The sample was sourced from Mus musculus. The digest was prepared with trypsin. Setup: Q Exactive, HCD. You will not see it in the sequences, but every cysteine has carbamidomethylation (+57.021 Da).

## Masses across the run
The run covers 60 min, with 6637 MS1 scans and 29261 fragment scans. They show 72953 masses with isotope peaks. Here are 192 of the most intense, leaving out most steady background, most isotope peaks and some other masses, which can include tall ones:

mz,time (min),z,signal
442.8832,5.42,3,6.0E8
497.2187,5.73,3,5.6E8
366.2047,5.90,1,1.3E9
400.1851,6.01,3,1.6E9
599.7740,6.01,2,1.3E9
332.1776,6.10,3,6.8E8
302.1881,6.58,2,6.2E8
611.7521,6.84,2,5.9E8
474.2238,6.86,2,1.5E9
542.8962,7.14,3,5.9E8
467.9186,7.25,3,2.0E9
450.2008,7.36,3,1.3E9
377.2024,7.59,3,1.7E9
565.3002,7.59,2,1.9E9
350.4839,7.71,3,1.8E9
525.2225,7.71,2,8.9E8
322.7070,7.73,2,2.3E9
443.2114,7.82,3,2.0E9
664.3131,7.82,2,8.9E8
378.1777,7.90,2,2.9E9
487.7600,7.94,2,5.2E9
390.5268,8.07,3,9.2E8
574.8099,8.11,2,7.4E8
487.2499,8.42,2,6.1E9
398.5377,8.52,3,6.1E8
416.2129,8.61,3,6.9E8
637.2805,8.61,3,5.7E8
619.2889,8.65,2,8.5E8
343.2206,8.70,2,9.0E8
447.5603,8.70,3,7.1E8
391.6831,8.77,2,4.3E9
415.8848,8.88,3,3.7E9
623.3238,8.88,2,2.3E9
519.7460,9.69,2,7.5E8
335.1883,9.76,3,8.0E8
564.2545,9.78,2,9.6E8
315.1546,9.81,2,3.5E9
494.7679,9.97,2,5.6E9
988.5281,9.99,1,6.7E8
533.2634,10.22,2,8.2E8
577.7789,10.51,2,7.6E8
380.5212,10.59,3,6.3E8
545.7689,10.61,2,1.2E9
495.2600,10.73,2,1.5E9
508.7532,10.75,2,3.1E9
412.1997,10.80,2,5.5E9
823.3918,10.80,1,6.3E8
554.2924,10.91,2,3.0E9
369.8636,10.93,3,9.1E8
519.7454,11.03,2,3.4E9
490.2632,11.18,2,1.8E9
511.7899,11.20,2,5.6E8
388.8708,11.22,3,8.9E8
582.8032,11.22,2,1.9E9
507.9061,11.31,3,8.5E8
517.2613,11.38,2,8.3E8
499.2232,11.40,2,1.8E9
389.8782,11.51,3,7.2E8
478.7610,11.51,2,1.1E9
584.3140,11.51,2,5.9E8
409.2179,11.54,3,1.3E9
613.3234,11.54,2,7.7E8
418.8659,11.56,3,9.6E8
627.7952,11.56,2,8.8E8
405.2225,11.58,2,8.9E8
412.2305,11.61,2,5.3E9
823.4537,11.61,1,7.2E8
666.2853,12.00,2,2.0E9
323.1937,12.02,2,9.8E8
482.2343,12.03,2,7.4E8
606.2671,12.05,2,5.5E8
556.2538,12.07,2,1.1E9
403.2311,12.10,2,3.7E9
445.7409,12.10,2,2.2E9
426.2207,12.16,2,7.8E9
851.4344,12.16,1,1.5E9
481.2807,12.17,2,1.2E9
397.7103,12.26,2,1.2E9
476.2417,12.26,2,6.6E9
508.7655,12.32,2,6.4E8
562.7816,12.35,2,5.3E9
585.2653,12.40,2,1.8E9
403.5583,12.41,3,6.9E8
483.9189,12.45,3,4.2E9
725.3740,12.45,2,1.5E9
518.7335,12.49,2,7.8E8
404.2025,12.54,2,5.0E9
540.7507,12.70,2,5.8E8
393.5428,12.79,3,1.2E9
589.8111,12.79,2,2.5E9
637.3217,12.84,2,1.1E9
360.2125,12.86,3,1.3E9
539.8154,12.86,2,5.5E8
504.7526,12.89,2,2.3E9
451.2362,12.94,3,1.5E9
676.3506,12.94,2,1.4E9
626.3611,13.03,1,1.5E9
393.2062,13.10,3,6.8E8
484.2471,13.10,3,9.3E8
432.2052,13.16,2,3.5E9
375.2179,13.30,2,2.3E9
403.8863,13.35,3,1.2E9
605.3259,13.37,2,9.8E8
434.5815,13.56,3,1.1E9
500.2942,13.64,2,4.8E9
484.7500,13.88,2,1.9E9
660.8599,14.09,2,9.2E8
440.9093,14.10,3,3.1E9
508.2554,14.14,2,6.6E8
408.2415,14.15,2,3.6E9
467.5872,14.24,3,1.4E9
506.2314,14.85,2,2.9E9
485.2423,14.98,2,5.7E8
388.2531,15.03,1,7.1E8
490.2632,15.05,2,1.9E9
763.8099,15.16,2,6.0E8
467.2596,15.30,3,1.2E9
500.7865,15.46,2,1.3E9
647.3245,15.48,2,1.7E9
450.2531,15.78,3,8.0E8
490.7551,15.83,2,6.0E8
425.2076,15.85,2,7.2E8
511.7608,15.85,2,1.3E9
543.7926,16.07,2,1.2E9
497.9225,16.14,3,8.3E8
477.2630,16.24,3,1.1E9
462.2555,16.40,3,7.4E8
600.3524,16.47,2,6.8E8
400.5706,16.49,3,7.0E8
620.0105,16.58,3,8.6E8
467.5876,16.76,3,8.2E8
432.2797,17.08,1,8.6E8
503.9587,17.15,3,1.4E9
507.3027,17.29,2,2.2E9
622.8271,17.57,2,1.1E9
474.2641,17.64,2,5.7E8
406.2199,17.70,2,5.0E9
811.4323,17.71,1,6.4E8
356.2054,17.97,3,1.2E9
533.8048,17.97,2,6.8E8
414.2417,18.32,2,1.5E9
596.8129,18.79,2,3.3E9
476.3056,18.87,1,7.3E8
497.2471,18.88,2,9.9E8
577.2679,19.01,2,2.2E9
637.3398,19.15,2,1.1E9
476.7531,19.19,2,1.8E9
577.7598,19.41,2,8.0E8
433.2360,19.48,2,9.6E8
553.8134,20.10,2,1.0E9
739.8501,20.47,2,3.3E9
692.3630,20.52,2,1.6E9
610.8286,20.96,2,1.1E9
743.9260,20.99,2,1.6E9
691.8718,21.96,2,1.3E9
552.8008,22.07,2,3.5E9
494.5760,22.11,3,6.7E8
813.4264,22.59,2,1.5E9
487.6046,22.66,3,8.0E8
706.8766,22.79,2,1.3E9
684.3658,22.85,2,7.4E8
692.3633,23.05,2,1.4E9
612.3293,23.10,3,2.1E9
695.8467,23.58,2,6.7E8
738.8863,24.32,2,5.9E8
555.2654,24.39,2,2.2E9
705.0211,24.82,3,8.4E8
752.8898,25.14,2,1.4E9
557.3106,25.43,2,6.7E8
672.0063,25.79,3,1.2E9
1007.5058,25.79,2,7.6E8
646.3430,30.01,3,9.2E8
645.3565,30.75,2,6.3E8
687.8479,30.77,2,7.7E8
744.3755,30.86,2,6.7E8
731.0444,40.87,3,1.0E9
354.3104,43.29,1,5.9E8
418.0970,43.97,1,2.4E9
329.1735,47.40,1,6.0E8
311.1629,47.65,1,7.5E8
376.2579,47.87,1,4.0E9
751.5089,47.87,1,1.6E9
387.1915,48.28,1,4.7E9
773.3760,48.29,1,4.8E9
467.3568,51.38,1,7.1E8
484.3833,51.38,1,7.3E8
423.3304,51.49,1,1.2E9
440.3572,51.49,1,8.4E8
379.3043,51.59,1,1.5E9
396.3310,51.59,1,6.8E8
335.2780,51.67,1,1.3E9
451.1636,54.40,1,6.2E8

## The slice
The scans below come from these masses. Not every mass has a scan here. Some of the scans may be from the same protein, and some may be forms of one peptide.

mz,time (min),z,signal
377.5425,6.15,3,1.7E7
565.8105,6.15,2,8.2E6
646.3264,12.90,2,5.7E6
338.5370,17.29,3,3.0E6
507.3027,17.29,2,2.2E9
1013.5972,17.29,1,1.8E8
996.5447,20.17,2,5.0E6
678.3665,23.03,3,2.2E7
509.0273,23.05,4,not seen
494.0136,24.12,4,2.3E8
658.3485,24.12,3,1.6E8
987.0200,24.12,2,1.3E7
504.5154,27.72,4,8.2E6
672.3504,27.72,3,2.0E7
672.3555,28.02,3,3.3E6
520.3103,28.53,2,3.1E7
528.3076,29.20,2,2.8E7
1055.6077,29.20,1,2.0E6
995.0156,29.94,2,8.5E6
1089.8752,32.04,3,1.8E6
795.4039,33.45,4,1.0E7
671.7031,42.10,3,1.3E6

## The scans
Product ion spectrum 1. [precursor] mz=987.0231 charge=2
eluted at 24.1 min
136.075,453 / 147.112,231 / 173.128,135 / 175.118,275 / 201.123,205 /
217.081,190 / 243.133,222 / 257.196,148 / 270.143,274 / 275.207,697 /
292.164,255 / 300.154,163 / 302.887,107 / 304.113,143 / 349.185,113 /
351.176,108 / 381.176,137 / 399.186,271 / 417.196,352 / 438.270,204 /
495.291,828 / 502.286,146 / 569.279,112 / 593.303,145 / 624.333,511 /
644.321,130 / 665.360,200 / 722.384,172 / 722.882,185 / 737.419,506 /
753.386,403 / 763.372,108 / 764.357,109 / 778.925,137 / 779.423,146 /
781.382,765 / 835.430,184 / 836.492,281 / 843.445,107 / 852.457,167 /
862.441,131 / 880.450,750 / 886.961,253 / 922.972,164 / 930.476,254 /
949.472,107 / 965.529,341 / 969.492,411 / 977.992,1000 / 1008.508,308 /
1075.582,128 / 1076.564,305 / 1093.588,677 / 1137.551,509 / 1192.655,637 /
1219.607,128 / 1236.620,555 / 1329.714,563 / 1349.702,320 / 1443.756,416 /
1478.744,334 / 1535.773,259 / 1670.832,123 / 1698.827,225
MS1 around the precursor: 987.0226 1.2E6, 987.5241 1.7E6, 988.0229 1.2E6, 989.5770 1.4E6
Assigned peaks: y4 = 495.291, b7 = 781.382, b8 = 880.450, y2 = 275.207, y9 = 1093.588, y10 = 1192.655, y11 = 1329.714, b11 = 1236.620, y5 = 624.333, b10 = 1137.551, y6 = 737.419, immonium Y = 136.075, y12 = 1443.756, a7 = 753.386, b4 = 417.196, y8 = 965.529, b13 = 1478.744, b12 = 1349.702, b9 = 1008.508, y9-NH3 = 1076.564, y7 = 836.492, b3-H2O = 270.143, b4-H2O = 399.186, b14 = 1535.773, int YK = 292.164, y16 2+ = 930.476, y15 2+ = 886.961, y1 = 147.112, b15 = 1698.827, int EL = 243.133, b2 = 201.123, y3 = 438.270, y11 2+ = 665.360, int SE = 217.081, y12 2+ isotope = 722.882, y12 2+ = 722.384, a8 = 852.457, int LEG = 300.154, y2-H2O = 257.196, y13 2+ isotope = 779.423, int SSE = 304.113, y13 2+ = 778.925, a2 = 173.128, b8-H2O = 862.441, b6 = 644.321, y9-H2O = 1075.582, a15 = 1670.832, int GYK = 349.185, b10 2+ = 569.279, b7-NH3 = 764.357, int NHV = 351.176, b7-H2O = 763.372, y14 2+ = 843.445
Best candidate: LSSELNHVQEVLEGYKK [confident]

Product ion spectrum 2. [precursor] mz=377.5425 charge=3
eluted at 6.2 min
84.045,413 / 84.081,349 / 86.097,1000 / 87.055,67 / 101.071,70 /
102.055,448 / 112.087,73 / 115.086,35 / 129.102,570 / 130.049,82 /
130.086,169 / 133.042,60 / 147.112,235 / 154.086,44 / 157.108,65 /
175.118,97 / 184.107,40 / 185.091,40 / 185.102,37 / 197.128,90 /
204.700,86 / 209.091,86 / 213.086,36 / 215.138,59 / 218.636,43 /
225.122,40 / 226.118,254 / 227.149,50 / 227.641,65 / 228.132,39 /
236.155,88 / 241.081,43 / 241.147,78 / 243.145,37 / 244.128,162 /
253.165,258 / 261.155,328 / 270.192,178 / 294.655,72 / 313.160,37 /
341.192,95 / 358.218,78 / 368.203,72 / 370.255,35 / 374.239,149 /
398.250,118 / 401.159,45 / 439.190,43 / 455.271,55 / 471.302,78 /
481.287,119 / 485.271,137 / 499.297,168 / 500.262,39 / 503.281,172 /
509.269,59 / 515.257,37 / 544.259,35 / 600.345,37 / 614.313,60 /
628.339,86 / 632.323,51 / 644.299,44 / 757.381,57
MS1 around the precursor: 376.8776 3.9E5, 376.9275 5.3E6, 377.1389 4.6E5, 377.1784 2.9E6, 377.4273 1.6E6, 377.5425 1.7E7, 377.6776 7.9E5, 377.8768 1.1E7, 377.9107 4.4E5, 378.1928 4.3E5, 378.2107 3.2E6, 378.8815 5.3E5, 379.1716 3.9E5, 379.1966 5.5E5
Assigned peaks: immonium L/I = 86.097, y1-H2O = 129.102, immonium E = 102.055, immonium E-H2O = 84.045, immonium K-NH3 = 84.081, y2 = 261.155, b2-NH3 = 253.165, y1 = 147.112, b2 = 270.192, y4 = 503.281, y1-NH3 = 130.086, b4 = 499.297, y2-NH3 = 244.128, y3 = 374.239, y4-H2O = 485.271, b4-H2O = 481.287, b3 = 398.250, b5 = 628.339, a4 = 471.302, b4-H2O 2+ = 241.147, immonium R-NH3 = 112.087, immonium Q = 101.071, immonium N = 87.055, y5-H2O = 614.313, y8 2+ = 509.269, b6 = 757.381, y5 = 632.323, y8-H2O 2+ = 500.262, int LN = 228.132, int RQTE = 515.257, y2-H2O = 243.145, a5 = 600.345, a3 = 370.255
Best candidate: IRQTEELNK [confident]

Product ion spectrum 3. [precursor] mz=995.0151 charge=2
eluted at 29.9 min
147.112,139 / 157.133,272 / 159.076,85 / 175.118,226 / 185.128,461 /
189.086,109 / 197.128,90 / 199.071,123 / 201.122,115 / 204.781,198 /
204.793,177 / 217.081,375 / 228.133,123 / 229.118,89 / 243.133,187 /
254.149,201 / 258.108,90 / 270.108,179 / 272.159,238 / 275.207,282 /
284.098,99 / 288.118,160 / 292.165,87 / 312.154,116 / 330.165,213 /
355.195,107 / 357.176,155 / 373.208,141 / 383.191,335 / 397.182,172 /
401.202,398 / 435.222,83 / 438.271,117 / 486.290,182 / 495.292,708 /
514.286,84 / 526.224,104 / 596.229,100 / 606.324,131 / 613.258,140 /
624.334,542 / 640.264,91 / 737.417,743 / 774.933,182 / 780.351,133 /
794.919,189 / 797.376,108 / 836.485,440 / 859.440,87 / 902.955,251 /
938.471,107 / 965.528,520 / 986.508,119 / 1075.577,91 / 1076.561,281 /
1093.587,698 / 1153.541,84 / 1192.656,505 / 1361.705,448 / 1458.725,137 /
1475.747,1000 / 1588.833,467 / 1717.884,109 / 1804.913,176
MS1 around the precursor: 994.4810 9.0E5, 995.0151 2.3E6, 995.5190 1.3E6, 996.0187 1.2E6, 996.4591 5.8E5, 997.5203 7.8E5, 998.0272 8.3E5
Against scan 1, this peptide measures about 15.98 Da heavier. The peaks in common include that scan's y3, y4, y5, y6, y7, y8, y9 and y10. Shifted by that mass, divided by the ion's charge: scan 1's b7 to 797.376, b10 to 1153.541, y16 2+ to 938.471.
Assigned peaks: y6 = 737.417, y4 = 495.292, y9 = 1093.587, y5 = 624.334, y8 = 965.528, y10 = 1192.656, y7 = 836.485, y2 = 275.207, y9-NH3 = 1076.561, int SEL = 330.165, int ELN = 357.176, y1 = 147.112, b7-NH3 = 780.351, y5-H2O = 606.324, parent-NH3 2+ = 986.508, y3 = 438.271, int SEL-H2O = 312.154, b2 = 201.122, b7 = 797.376, y16 2+ = 938.471, y9-H2O = 1075.577, b10 = 1153.541
Best candidate: LSSELNH(ox)VQEVLEGYKK [likely]; else LSESLNH(ox)VQEVLEGYKK [unlikely]
The order of two neighbouring residues is in doubt.

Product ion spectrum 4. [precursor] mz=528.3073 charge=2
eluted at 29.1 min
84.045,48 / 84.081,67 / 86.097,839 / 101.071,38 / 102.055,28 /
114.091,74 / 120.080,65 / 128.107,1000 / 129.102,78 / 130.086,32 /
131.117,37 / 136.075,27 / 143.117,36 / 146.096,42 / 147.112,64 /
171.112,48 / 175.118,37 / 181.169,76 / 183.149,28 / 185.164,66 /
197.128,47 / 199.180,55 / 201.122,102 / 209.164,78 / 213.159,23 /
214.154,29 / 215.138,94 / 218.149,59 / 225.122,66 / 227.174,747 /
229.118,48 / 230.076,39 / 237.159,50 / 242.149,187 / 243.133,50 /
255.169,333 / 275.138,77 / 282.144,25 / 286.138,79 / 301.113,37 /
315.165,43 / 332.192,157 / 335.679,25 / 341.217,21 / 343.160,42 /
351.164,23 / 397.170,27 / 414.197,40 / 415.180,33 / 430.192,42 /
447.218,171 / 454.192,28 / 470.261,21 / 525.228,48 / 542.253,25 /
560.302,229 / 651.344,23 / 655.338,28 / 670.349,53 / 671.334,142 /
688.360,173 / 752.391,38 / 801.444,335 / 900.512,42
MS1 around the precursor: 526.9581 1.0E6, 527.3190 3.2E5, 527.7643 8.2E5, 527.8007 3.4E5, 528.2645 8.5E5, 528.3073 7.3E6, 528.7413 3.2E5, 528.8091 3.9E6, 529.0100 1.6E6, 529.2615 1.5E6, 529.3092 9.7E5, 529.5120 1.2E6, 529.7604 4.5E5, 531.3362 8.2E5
Assigned peaks: a1 = 128.107, immonium L/I = 86.097, a2 = 227.174, y7 = 801.444, b2 = 255.169, y5 = 560.302, int LQ = 242.149, y6 = 688.360, y4 = 447.218, y3 = 332.192, y6-NH3 = 671.334, y2-NH3 = 201.122, y1-H2O = 129.102, immonium K-NH3 = 84.081, int VL-CO = 185.164, y1 = 147.112, y2 = 218.149, y6-H2O = 670.349, b2-H2O = 237.159, immonium Q-NH3 = 84.045, int ID = 229.118, y3-NH3 = 315.165, y4-NH3 = 430.192, y8 = 900.512, int IDN = 343.160, int IDNA = 414.197, int DN = 230.076, immonium Q = 101.071, int DNA = 301.113, y1-NH3 = 130.086, int LQ-CO = 214.154, y6-H2O 2+ = 335.679, int VL = 213.159, int VLQ = 341.217, int LQID = 470.261
Best candidate: (ac)-LVLQIDNAK [probable]

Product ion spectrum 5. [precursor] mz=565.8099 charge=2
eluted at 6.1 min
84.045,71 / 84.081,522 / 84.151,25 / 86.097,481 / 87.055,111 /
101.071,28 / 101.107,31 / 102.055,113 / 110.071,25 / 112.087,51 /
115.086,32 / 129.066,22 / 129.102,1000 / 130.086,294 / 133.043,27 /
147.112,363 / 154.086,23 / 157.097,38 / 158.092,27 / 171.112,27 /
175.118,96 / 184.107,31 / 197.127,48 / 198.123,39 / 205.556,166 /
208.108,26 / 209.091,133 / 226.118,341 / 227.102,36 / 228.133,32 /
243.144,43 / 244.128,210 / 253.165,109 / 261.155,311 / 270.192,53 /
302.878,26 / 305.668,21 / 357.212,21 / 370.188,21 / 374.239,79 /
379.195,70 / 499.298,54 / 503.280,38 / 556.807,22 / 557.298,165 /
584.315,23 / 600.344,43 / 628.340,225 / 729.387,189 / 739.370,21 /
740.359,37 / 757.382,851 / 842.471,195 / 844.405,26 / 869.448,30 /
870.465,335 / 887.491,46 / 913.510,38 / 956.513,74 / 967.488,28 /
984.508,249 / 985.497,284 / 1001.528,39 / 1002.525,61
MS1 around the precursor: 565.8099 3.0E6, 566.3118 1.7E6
Same neutral mass as scan 2, in a different charge state and at about the same time. Recurring here: that scan's b2, b4, b5, b6, y1, y2, y3 and y4.
Assigned peaks: y1-H2O = 129.102, b6 = 757.382, immonium K-NH3 = 84.081, immonium L/I = 86.097, y1 = 147.112, b7 = 870.465, y2 = 261.155, y1-NH3 = 130.086, b8 = 984.508, b5 = 628.340, y2-NH3 = 244.128, a7 = 842.471, a6 = 729.387, parent-NH3 2+ = 557.298, immonium E = 102.055, immonium N = 87.055, b2-NH3 = 253.165, y3 = 374.239, a8 = 956.513, immonium E-H2O = 84.045, b6 2+ = 379.195, b4 = 499.298, b2 = 270.192, immonium R-NH3 = 112.087, y2-H2O = 243.144, a5 = 600.344, y4 = 503.280, b6-NH3 = 740.359, int LN = 228.133, immonium K = 101.107, immonium Q = 101.071, b8-NH3 = 967.488, y7-NH3 = 844.405, parent-H2O 2+ = 556.807, y3-NH3 = 357.212, b6-H2O = 739.370, b5-H2O 2+ = 305.668, b6-H2O 2+ = 370.188
Best candidate: IRQTEELNK [confident]

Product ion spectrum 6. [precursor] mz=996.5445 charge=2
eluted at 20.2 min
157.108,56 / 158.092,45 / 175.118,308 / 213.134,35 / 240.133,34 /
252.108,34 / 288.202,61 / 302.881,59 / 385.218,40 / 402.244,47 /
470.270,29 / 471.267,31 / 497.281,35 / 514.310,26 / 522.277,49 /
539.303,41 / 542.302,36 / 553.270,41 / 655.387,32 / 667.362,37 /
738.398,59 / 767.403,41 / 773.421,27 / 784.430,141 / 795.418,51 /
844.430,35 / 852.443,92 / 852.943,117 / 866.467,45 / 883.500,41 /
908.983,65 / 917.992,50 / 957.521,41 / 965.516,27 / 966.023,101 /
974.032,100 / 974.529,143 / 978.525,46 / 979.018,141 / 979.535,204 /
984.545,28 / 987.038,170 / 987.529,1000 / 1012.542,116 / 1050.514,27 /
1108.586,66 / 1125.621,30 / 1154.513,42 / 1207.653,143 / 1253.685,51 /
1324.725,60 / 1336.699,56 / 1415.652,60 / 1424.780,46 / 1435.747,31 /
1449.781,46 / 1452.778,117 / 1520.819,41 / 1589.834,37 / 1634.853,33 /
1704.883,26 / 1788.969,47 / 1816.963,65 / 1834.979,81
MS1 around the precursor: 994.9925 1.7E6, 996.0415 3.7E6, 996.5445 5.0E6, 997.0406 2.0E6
Assigned peaks: parent-NH3 2+ = 987.529, y1 = 175.118, y8 = 979.535, parent-H2O 2+ = 987.038, y10 = 1207.653, b7 = 784.430, b13 = 1452.778, b15 2+ isotope = 852.943, b9 = 1012.542, b15 2+ = 852.443, y16 = 1834.979, y9 = 1108.586, b16 = 1816.963, b16 2+ = 908.983, y2 = 288.202, b12 = 1324.725, y6 = 738.398, y11 = 1336.699, y1-H2O = 157.108, b14 2+ = 795.418, b11 = 1253.685, y16 2+ = 917.992, y4-NH3 = 522.277, a16 = 1788.969, y3 = 402.244, y12 = 1449.781, a13 = 1424.780, y7 = 866.467, y1-NH3 = 158.092, b7-NH3 = 767.403, b8 = 883.500, y4 = 539.303, y13 = 1520.819, y3-NH3 = 385.218, b14 = 1589.834, y5 = 667.362, b5 = 542.302, int HN = 252.108, y14 = 1634.853, b6 = 655.387, b4 = 471.267, b13-NH3 = 1435.747, b10 = 1125.621, a9 = 984.545, a5 = 514.310
Best candidate: RTVNALEVELQAQHNLR isolated at M+1 [confident]

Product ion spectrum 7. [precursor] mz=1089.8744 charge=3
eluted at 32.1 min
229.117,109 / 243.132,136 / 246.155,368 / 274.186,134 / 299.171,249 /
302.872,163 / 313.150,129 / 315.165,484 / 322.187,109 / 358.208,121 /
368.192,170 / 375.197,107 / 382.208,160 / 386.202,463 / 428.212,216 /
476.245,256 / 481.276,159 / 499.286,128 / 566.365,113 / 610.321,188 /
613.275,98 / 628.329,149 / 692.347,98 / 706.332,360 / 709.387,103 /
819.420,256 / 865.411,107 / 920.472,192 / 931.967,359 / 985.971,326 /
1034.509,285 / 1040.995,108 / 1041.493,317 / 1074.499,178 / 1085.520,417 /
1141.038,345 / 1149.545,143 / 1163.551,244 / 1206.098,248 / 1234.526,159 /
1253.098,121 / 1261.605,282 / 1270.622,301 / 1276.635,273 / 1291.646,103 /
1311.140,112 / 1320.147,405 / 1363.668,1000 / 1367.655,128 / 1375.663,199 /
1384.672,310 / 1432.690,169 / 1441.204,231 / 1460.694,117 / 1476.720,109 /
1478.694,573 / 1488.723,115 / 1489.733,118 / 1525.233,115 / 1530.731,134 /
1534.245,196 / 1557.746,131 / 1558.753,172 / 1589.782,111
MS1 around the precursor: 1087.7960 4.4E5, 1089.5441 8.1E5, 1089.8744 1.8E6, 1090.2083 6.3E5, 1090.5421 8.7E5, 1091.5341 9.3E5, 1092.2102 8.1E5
Assigned peaks: b3 = 315.165, y7-H2O 2+ = 386.202, y2 = 246.155, y4 = 476.245, y24 2+ = 1375.663, y23 2+ = 1311.140, y3 = 375.197
Best candidate: TVNSLEIELQAQQSM(ox)RNSLESTLAETEAR isolated at M+3 [likely]
Protein: Keratin, type I cuticular Ha6 (Krt36, B1AQ75) (or a close relative), a common contaminant, if the peptide is right

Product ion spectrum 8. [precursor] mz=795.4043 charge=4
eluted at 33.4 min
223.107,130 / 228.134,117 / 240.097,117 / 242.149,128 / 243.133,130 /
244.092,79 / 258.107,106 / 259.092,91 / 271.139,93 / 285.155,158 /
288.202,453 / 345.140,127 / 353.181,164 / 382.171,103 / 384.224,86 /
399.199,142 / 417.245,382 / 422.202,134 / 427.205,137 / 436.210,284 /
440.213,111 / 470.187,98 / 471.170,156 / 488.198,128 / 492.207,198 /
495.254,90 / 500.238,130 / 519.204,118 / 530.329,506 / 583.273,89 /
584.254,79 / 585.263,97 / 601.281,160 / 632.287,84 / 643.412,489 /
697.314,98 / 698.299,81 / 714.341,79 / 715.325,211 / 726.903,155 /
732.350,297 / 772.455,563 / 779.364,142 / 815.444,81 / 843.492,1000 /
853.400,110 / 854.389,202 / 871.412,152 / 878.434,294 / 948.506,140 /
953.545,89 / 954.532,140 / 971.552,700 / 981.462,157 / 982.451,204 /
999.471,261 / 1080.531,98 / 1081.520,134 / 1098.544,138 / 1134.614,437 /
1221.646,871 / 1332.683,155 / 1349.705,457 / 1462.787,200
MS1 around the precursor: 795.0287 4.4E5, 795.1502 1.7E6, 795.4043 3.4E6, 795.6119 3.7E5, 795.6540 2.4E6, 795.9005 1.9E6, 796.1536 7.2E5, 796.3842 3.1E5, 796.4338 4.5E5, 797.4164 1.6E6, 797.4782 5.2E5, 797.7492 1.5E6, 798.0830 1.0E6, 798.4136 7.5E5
Assigned peaks: y6 = 772.455, y4 = 530.329, y5 = 643.412, y2 = 288.202, y3 = 417.245, b6 = 715.325, b5 = 601.281, b4-NH3 = 471.170, b4 = 488.198, int SEQ = 345.140, b4-H2O = 470.187, b6-H2O = 697.314, b5-NH3 isotope = 585.263, b5-H2O = 583.273, b6-NH3 = 698.299, b5-NH3 = 584.254
Best candidate: QTEELNKQVVSSSEQLQSCQTEIIELR isolated at M+2 [probable]

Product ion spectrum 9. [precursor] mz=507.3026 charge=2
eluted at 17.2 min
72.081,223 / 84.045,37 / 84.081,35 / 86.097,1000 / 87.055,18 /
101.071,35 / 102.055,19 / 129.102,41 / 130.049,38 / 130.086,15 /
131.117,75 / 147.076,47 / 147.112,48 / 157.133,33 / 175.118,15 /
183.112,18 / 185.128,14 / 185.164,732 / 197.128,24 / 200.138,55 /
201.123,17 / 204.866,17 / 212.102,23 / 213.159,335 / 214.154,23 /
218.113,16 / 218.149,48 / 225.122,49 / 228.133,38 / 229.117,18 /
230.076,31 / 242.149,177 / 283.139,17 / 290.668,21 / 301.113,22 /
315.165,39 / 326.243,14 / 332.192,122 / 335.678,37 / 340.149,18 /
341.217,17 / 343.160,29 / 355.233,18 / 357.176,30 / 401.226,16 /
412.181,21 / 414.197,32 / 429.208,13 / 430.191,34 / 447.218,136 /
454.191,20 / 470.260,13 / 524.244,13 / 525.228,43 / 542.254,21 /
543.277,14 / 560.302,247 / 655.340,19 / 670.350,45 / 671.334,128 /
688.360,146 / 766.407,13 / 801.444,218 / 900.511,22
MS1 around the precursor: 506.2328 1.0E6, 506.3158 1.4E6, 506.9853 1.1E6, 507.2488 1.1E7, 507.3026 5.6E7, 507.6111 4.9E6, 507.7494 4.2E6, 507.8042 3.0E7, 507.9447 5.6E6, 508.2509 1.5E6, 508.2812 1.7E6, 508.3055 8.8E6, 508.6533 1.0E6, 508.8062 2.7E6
Compared with scan 4, this peptide measures about 42.01 Da lighter. The peaks in common include that scan's y1, y2, y3, y4, y5, y6, y7 and y8. Shifted by that mass: scan 4's b2 to 213.159.
Assigned peaks: immonium L/I = 86.097, a2 = 185.164, b2 = 213.159, y5 = 560.302, immonium V = 72.081, y7 = 801.444, int LQ = 242.149, y6 = 688.360, y4 = 447.218, y6-NH3 = 671.334, y3 = 332.192, y2-H2O = 200.138, y2 = 218.149, y1 = 147.112, y6-H2O = 670.350, y1-H2O = 129.102, y3-NH3 = 315.165, immonium Q-NH3 = 84.045, y6-H2O 2+ = 335.678, immonium Q = 101.071, immonium K-NH3 = 84.081, y4-NH3 = 430.191, int IDNA = 414.197, int DN = 230.076, int QID = 357.176, int IDN = 343.160, int LQ-CO = 214.154, y8 = 900.511, int DNA = 301.113, immonium N = 87.055, int ID = 229.117, int LQI = 355.233, y2-NH3 = 201.123, int VLQ = 341.217, y7 2+ = 401.226, y1-NH3 = 130.086, y5-NH3 = 543.277, b3 = 326.243, int LQID = 470.260, y4-H2O = 429.208
Best candidate: LVLQIDNAK [confident]

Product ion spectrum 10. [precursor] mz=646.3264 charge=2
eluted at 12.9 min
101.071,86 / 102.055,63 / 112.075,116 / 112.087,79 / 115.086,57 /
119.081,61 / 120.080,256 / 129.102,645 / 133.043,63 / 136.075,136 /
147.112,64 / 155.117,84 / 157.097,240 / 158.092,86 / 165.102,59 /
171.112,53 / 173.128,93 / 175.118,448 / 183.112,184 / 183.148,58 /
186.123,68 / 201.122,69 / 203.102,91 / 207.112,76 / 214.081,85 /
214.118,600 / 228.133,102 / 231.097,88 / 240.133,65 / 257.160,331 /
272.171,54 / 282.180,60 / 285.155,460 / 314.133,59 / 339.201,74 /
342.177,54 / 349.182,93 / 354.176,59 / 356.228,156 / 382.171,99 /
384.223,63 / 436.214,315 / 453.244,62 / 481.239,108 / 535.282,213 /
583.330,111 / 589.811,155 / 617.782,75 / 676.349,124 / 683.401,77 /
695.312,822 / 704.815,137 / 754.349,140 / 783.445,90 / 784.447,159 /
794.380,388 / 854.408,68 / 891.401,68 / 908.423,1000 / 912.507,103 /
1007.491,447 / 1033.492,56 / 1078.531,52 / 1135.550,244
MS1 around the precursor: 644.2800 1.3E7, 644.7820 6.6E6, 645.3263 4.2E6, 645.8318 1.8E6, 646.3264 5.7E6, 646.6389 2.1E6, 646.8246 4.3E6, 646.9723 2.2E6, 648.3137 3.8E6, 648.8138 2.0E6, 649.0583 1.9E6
Assigned peaks: y8 = 908.423, y6 = 695.312, a2 = 129.102, b3 = 214.118, b4 = 285.155, y1 = 175.118, y9 = 1007.491, y7 = 794.380, a4 = 257.160, y4 = 436.214, y11 = 1135.550, b2 = 157.097, y5 = 535.282, a5 = 356.228, b6-NH3 = 481.239, int VGA = 228.133, y3 = 349.182, y1-NH3 = 158.092, immonium R-NH3 = 112.087, a3 = 186.123, y8-NH3 = 891.401, b5 = 384.223, immonium C(cam) = 133.043, int GAVN = 342.177, int AV = 171.112, y10 = 1078.531
Best candidate: GVGAVNVCVSSSR [confident]

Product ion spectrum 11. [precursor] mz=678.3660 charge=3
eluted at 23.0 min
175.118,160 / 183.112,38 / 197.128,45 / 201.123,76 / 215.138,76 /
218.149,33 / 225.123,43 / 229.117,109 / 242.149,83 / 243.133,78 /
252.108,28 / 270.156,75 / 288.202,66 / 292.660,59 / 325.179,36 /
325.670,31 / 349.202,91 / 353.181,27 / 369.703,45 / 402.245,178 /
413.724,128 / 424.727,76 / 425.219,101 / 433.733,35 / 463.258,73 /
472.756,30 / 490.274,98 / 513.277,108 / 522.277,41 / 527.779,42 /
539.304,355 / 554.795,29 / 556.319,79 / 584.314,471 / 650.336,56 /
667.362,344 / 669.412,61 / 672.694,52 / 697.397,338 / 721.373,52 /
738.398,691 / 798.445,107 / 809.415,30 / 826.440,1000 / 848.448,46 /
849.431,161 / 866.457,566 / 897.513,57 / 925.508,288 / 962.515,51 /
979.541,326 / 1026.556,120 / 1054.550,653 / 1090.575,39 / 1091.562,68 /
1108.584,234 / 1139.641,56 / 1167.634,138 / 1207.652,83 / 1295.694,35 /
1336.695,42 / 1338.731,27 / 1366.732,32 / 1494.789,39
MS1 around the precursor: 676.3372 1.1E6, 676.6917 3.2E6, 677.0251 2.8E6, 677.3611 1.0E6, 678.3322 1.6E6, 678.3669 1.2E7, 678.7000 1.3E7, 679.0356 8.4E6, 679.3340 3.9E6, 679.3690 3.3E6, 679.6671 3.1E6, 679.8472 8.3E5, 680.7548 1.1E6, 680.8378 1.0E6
Assigned peaks: b7 = 826.440, y6 = 738.398, b9 = 1054.550, y7 = 866.457, b5 = 584.314, y4 = 539.304, y5 = 667.362, b6 = 697.397, y8 = 979.541, b8 = 925.508, y9 = 1108.584, y3 = 402.245, y7-NH3 = 849.431, y1 = 175.118, b10 = 1167.634, b7 2+ = 413.724, a9 = 1026.556, int EV = 229.117, b4 = 513.277, a7 = 798.445, y7-NH3 2+ = 425.219, y8 2+ = 490.274, b6 2+ = 349.202, int LQ = 242.149, y10 = 1207.652, a5 = 556.319, int LE = 243.133, int TV = 201.123, int LE-CO = 215.138, y4 2+ = 270.156, b8 2+ = 463.258, y9-NH3 = 1091.562, y2 = 288.202, b5 2+ = 292.660, a8 = 897.513, a10 = 1139.641, y5-NH3 = 650.336, y6-NH3 = 721.373, parent-NH3 3+ = 672.694, y8-NH3 = 962.515, y6 2+ = 369.703, int LE-H2O = 225.123, b9 2+ = 527.779, y11 = 1336.695, y4-NH3 = 522.277, b13 = 1494.789, y9-H2O = 1090.575, int TV-H2O = 183.112, y7 2+ = 433.733, b11 = 1295.694, b12 = 1366.732, y5-NH3 2+ = 325.670, b7-NH3 = 809.415, y9 2+ = 554.795, int HN = 252.108, a12 = 1338.731
Best candidate: (ac)-RTVNALEVELQAQHNLR [possible]

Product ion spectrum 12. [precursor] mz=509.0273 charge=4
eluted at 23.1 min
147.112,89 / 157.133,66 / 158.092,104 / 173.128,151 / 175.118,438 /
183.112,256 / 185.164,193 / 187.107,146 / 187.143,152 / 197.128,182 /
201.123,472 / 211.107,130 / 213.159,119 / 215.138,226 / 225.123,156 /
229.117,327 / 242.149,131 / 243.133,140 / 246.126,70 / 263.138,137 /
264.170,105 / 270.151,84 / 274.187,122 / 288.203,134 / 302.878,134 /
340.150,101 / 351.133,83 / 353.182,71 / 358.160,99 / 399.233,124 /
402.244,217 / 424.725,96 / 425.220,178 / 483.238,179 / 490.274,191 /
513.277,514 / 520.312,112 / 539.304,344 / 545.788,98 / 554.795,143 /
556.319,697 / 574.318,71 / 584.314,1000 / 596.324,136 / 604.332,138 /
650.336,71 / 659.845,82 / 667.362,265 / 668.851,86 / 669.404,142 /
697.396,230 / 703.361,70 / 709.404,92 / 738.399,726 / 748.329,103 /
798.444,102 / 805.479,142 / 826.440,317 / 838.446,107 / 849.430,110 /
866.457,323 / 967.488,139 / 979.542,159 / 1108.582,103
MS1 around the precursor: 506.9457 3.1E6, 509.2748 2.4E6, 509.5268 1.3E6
Assigned peaks: b5 = 584.314, y6 = 738.399, a5 = 556.319, b4 = 513.277, int TV = 201.123, y1 = 175.118, y4 = 539.304, int EV = 229.117, y7 = 866.457, b7 = 826.440, y5 = 667.362, int TV-H2O = 183.112, b6 = 697.396, int LE-CO = 215.138, y3 = 402.244, y8 2+ = 490.274, y7-NH3 2+ = 425.220, y8 = 979.542, int LE-H2O = 225.123, int TV-CO = 173.128, y9 2+ = 554.795, a6 = 669.404, int LE = 243.133, y10 2+ = 604.332, y2 = 288.203, int LQ = 242.149, int EV-H2O = 211.107, b3 = 399.233, y7-NH3 = 849.430, y1-NH3 = 158.092, y9 = 1108.582, a7 = 798.444, int EVE-H2O = 340.150, int EVE = 358.160, y9-H2O 2+ = 545.788, y11 2+ = 668.851, y11-H2O 2+ = 659.845, y5-NH3 = 650.336
Best candidate: (ac)-RTVNALEVELQAQHNLR [probable]

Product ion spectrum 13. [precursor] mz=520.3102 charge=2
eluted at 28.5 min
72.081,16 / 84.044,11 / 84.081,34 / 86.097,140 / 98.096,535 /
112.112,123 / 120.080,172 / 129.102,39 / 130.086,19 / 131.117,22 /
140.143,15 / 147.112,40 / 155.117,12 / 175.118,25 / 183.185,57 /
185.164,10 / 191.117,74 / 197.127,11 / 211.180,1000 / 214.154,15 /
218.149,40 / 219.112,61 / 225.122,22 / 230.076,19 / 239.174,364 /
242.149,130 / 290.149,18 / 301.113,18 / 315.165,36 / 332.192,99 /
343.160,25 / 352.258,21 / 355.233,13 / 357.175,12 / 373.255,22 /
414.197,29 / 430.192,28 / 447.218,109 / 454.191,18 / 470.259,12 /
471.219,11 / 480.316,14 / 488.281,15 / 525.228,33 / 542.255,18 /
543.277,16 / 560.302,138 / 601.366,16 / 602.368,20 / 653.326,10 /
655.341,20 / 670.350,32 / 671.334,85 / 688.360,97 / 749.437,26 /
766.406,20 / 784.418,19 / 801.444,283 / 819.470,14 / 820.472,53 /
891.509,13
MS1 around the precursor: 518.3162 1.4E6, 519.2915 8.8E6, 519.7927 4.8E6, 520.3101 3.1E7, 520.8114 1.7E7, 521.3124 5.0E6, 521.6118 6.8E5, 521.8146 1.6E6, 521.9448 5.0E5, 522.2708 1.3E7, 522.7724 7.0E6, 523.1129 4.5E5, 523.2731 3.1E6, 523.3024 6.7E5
Against scan 9, this peptide measures about 26.02 Da heavier. Recurring here: scan 9's y1, y2, y3, y4, y5, y6 and y7. Shifted by that mass: scan 9's b2 to 239.174, b3 to 352.258.
Assigned peaks: a2 = 211.180, b2 = 239.174, y7 = 801.444, immonium L/I = 86.097, y5 = 560.302, int LQ = 242.149, a1 = 112.112, y4 = 447.218, y3 = 332.192, y6 = 688.360, y6-NH3 = 671.334, y2 = 218.149, y1 = 147.112, y1-H2O = 129.102, y3-NH3 = 315.165, immonium K-NH3 = 84.081, y6-H2O = 670.350, int IDNA = 414.197, y4-NH3 = 430.192, int IDN = 343.160, b3 = 352.258, int DN = 230.076, y1-NH3 = 130.086, y7-NH3 = 784.418, int DNA = 301.113, immonium V = 72.081, y5-NH3 = 543.277, int LQ-CO = 214.154, b4 = 480.316, int LQI = 355.233, int QID = 357.175, int LQID = 470.259, int QIDN = 471.219, immonium Q-NH3 = 84.044
Best candidate: (+26)-LVLQIDNAK [probable]

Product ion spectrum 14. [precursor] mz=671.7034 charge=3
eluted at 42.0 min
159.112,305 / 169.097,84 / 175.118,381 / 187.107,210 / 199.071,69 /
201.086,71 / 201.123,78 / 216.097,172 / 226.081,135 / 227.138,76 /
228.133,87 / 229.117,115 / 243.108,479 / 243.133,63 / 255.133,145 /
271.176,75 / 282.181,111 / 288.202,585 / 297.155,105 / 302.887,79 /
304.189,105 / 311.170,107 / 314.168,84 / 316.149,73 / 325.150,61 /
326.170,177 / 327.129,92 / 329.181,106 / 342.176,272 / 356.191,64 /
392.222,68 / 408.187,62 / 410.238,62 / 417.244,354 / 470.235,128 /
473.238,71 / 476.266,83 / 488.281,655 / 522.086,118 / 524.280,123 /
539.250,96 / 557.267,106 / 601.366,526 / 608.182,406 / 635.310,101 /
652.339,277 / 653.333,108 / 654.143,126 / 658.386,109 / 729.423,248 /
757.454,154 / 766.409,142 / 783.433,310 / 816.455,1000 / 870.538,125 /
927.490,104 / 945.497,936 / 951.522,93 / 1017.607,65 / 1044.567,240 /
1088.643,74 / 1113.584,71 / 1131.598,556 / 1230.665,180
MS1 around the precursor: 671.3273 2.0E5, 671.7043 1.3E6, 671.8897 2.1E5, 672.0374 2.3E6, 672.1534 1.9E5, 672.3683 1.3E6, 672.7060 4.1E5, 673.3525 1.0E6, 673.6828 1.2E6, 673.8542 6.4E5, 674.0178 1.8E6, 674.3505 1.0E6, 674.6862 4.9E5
Assigned peaks: y7 = 816.455, y8 = 945.497, y4 = 488.281, y2 = 288.202, y10 = 1131.598, y5 = 601.366, b2 = 243.108, y1 = 175.118, y3 = 417.244, b7 = 783.433, int VS-CO = 159.112, b6-H2O = 652.339, b3 = 342.176, y6 = 729.423, y9 = 1044.567, int VS = 187.107, y11 = 1230.665, int QS = 216.097, b7-NH3 = 766.409, b2-NH3 = 226.081, b4 = 470.235, int VE = 229.117, int QSL-H2O = 311.170, b5 = 557.267, int QSL = 329.181, y8-H2O = 927.490, b9-H2O = 951.522, int QV = 228.133, int LAE = 314.168, int VS-H2O = 169.097, int SL = 201.123, y2-NH3 = 271.176, int SVE = 316.149, int AE = 201.086, y10-H2O = 1113.584, int QVQ = 356.191, int EI = 243.133, b3-NH3 = 325.150
Best candidate: NQVQSLIVSVESQLAEIR [confident]

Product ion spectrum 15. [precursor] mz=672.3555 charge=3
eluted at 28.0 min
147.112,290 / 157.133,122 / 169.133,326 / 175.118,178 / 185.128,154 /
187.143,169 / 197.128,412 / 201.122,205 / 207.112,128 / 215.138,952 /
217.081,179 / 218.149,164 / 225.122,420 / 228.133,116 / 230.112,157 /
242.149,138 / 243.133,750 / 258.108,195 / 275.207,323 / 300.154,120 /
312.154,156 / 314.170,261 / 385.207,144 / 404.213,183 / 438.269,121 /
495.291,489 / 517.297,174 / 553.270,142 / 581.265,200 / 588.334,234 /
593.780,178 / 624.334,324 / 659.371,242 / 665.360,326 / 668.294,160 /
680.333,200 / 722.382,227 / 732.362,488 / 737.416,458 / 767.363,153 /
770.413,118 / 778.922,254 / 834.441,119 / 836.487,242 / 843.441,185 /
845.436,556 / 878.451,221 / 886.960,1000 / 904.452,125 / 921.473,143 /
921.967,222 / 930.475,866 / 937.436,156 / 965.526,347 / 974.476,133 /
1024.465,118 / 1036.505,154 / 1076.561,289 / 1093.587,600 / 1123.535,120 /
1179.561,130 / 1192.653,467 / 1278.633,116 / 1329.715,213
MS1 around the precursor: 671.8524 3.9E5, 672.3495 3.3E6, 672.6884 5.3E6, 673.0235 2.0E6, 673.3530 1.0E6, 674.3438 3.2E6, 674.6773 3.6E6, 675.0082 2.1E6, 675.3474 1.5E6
Relative to scan 1, this peptide measures about 42.01 Da heavier. Recurring here: that scan's y10, y11, y11 2+, y12 2+, y13 2+, y14 2+, y15 2+ and y16 2+. Shifted by that mass: scan 1's b2 to 243.133, b10 to 1179.561, b11 to 1278.633.
Assigned peaks: y15 2+ = 886.960, a2 = 215.138, y16 2+ = 930.475, b2 = 243.133, y9 = 1093.587, y4 = 495.291, y10 = 1192.653, y6 = 737.416, b2-H2O = 225.122, y8 = 965.526, y11 2+ = 665.360, y5 = 624.334, y2 = 275.207, y1 = 147.112, y9-NH3 = 1076.561, y13 2+ = 778.922, y7 = 836.487, y12 2+ = 722.382, y16-NH3 2+ = 921.967, y15-NH3 2+ = 878.451, y11 = 1329.715, int QE = 258.108, y14 2+ = 843.441, int SE = 217.081, int QE-CO = 230.112, b3-H2O = 312.154, y16-H2O 2+ = 921.473, b10 = 1179.561, b8-H2O = 904.452, y3 = 438.269, int LEG = 300.154, y14-H2O 2+ = 834.441, y13-NH3 2+ = 770.413, int LN = 228.133, b11 = 1278.633
Best candidate: (ac)-LSSELNHVQEVLEGYKK [probable]

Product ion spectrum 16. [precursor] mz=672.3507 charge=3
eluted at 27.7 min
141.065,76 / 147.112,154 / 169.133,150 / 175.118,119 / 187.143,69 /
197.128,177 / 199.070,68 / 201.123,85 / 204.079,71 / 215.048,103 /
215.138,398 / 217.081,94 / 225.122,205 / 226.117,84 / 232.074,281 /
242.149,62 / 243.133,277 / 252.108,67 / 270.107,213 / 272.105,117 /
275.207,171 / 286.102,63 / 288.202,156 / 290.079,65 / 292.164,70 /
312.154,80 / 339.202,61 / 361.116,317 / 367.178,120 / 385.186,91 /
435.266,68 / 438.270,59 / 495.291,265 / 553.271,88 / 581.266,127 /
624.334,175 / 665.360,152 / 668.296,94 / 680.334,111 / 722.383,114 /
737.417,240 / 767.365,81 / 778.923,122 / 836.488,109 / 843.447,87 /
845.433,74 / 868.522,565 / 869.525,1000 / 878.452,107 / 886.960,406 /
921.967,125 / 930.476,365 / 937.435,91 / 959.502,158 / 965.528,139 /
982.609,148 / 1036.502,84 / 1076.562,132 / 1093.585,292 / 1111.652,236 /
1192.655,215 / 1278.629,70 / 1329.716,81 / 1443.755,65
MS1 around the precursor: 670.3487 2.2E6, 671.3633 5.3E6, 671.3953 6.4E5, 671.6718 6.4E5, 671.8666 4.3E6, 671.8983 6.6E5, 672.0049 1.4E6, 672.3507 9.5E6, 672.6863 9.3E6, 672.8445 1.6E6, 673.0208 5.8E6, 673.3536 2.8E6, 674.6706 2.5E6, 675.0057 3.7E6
The same precursor as scan 15 and at about the same time. Recurring here: that scan's y10, y11, y11 2+, y12 2+, y13 2+, y14 2+, y15 2+ and y16 2+.
Assigned peaks: y15 2+ = 886.960, a2 = 215.138, y16 2+ = 930.476, y9 = 1093.585, b2 = 243.133, y4 = 495.291, y6 = 737.417, y10 = 1192.655, b2-H2O = 225.122, y5 = 624.334, y2 = 275.207, y1 = 147.112, y11 2+ = 665.360, y8 = 965.528, y9-NH3 = 1076.562, y16-NH3 2+ = 921.967, y13 2+ = 778.923, y12 2+ = 722.383, y7 = 836.488, y15-NH3 2+ = 878.452, int SE = 217.081, y14 2+ = 843.447, y11 = 1329.716, b3-H2O = 312.154, int YK = 292.164, b11 = 1278.629, int SE-H2O = 199.070, int NH = 252.108, y12 = 1443.755, y3 = 438.270
Best candidate: (ac)-LSSELNHVQEVLEGYKK [probable]

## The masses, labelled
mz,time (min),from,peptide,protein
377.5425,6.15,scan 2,IRQTEELNK,-
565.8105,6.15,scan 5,IRQTEELNK,-
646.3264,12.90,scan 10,GVGAVNVCVSSSR,-
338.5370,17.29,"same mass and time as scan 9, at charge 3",LVLQIDNAK,-
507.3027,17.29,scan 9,LVLQIDNAK,-
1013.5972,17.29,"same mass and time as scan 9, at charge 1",LVLQIDNAK,-
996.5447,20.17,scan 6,RTVNALEVELQAQHNLR isolated at M+1,-
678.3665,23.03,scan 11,(ac)-RTVNALEVELQAQHNLR (only a guess),-
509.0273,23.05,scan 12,(ac)-RTVNALEVELQAQHNLR,-
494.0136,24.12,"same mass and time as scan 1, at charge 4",LSSELNHVQEVLEGYKK,-
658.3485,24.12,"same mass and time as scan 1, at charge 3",LSSELNHVQEVLEGYKK,-
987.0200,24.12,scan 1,LSSELNHVQEVLEGYKK,-
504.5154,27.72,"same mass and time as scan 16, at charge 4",(ac)-LSSELNHVQEVLEGYKK,-
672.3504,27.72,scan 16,(ac)-LSSELNHVQEVLEGYKK,-
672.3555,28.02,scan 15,(ac)-LSSELNHVQEVLEGYKK,-
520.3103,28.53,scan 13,(+26)-LVLQIDNAK,-
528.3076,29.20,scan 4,(ac)-LVLQIDNAK,-
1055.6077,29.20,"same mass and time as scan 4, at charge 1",(ac)-LVLQIDNAK,-
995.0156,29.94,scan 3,LSSELNH(ox)VQEVLEGYKK (uncertain),-
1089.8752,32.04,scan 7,TVNSLEIELQAQQSM(ox)RNSLESTLAETEAR isolated at M+3 (uncertain),"Krt36 (or a close relative), a contaminant, if the peptide is right"
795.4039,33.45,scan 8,QTEELNKQVVSSSEQLQSCQTEIIELR isolated at M+2,-
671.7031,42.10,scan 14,NQVQSLIVSVESQLAEIR,-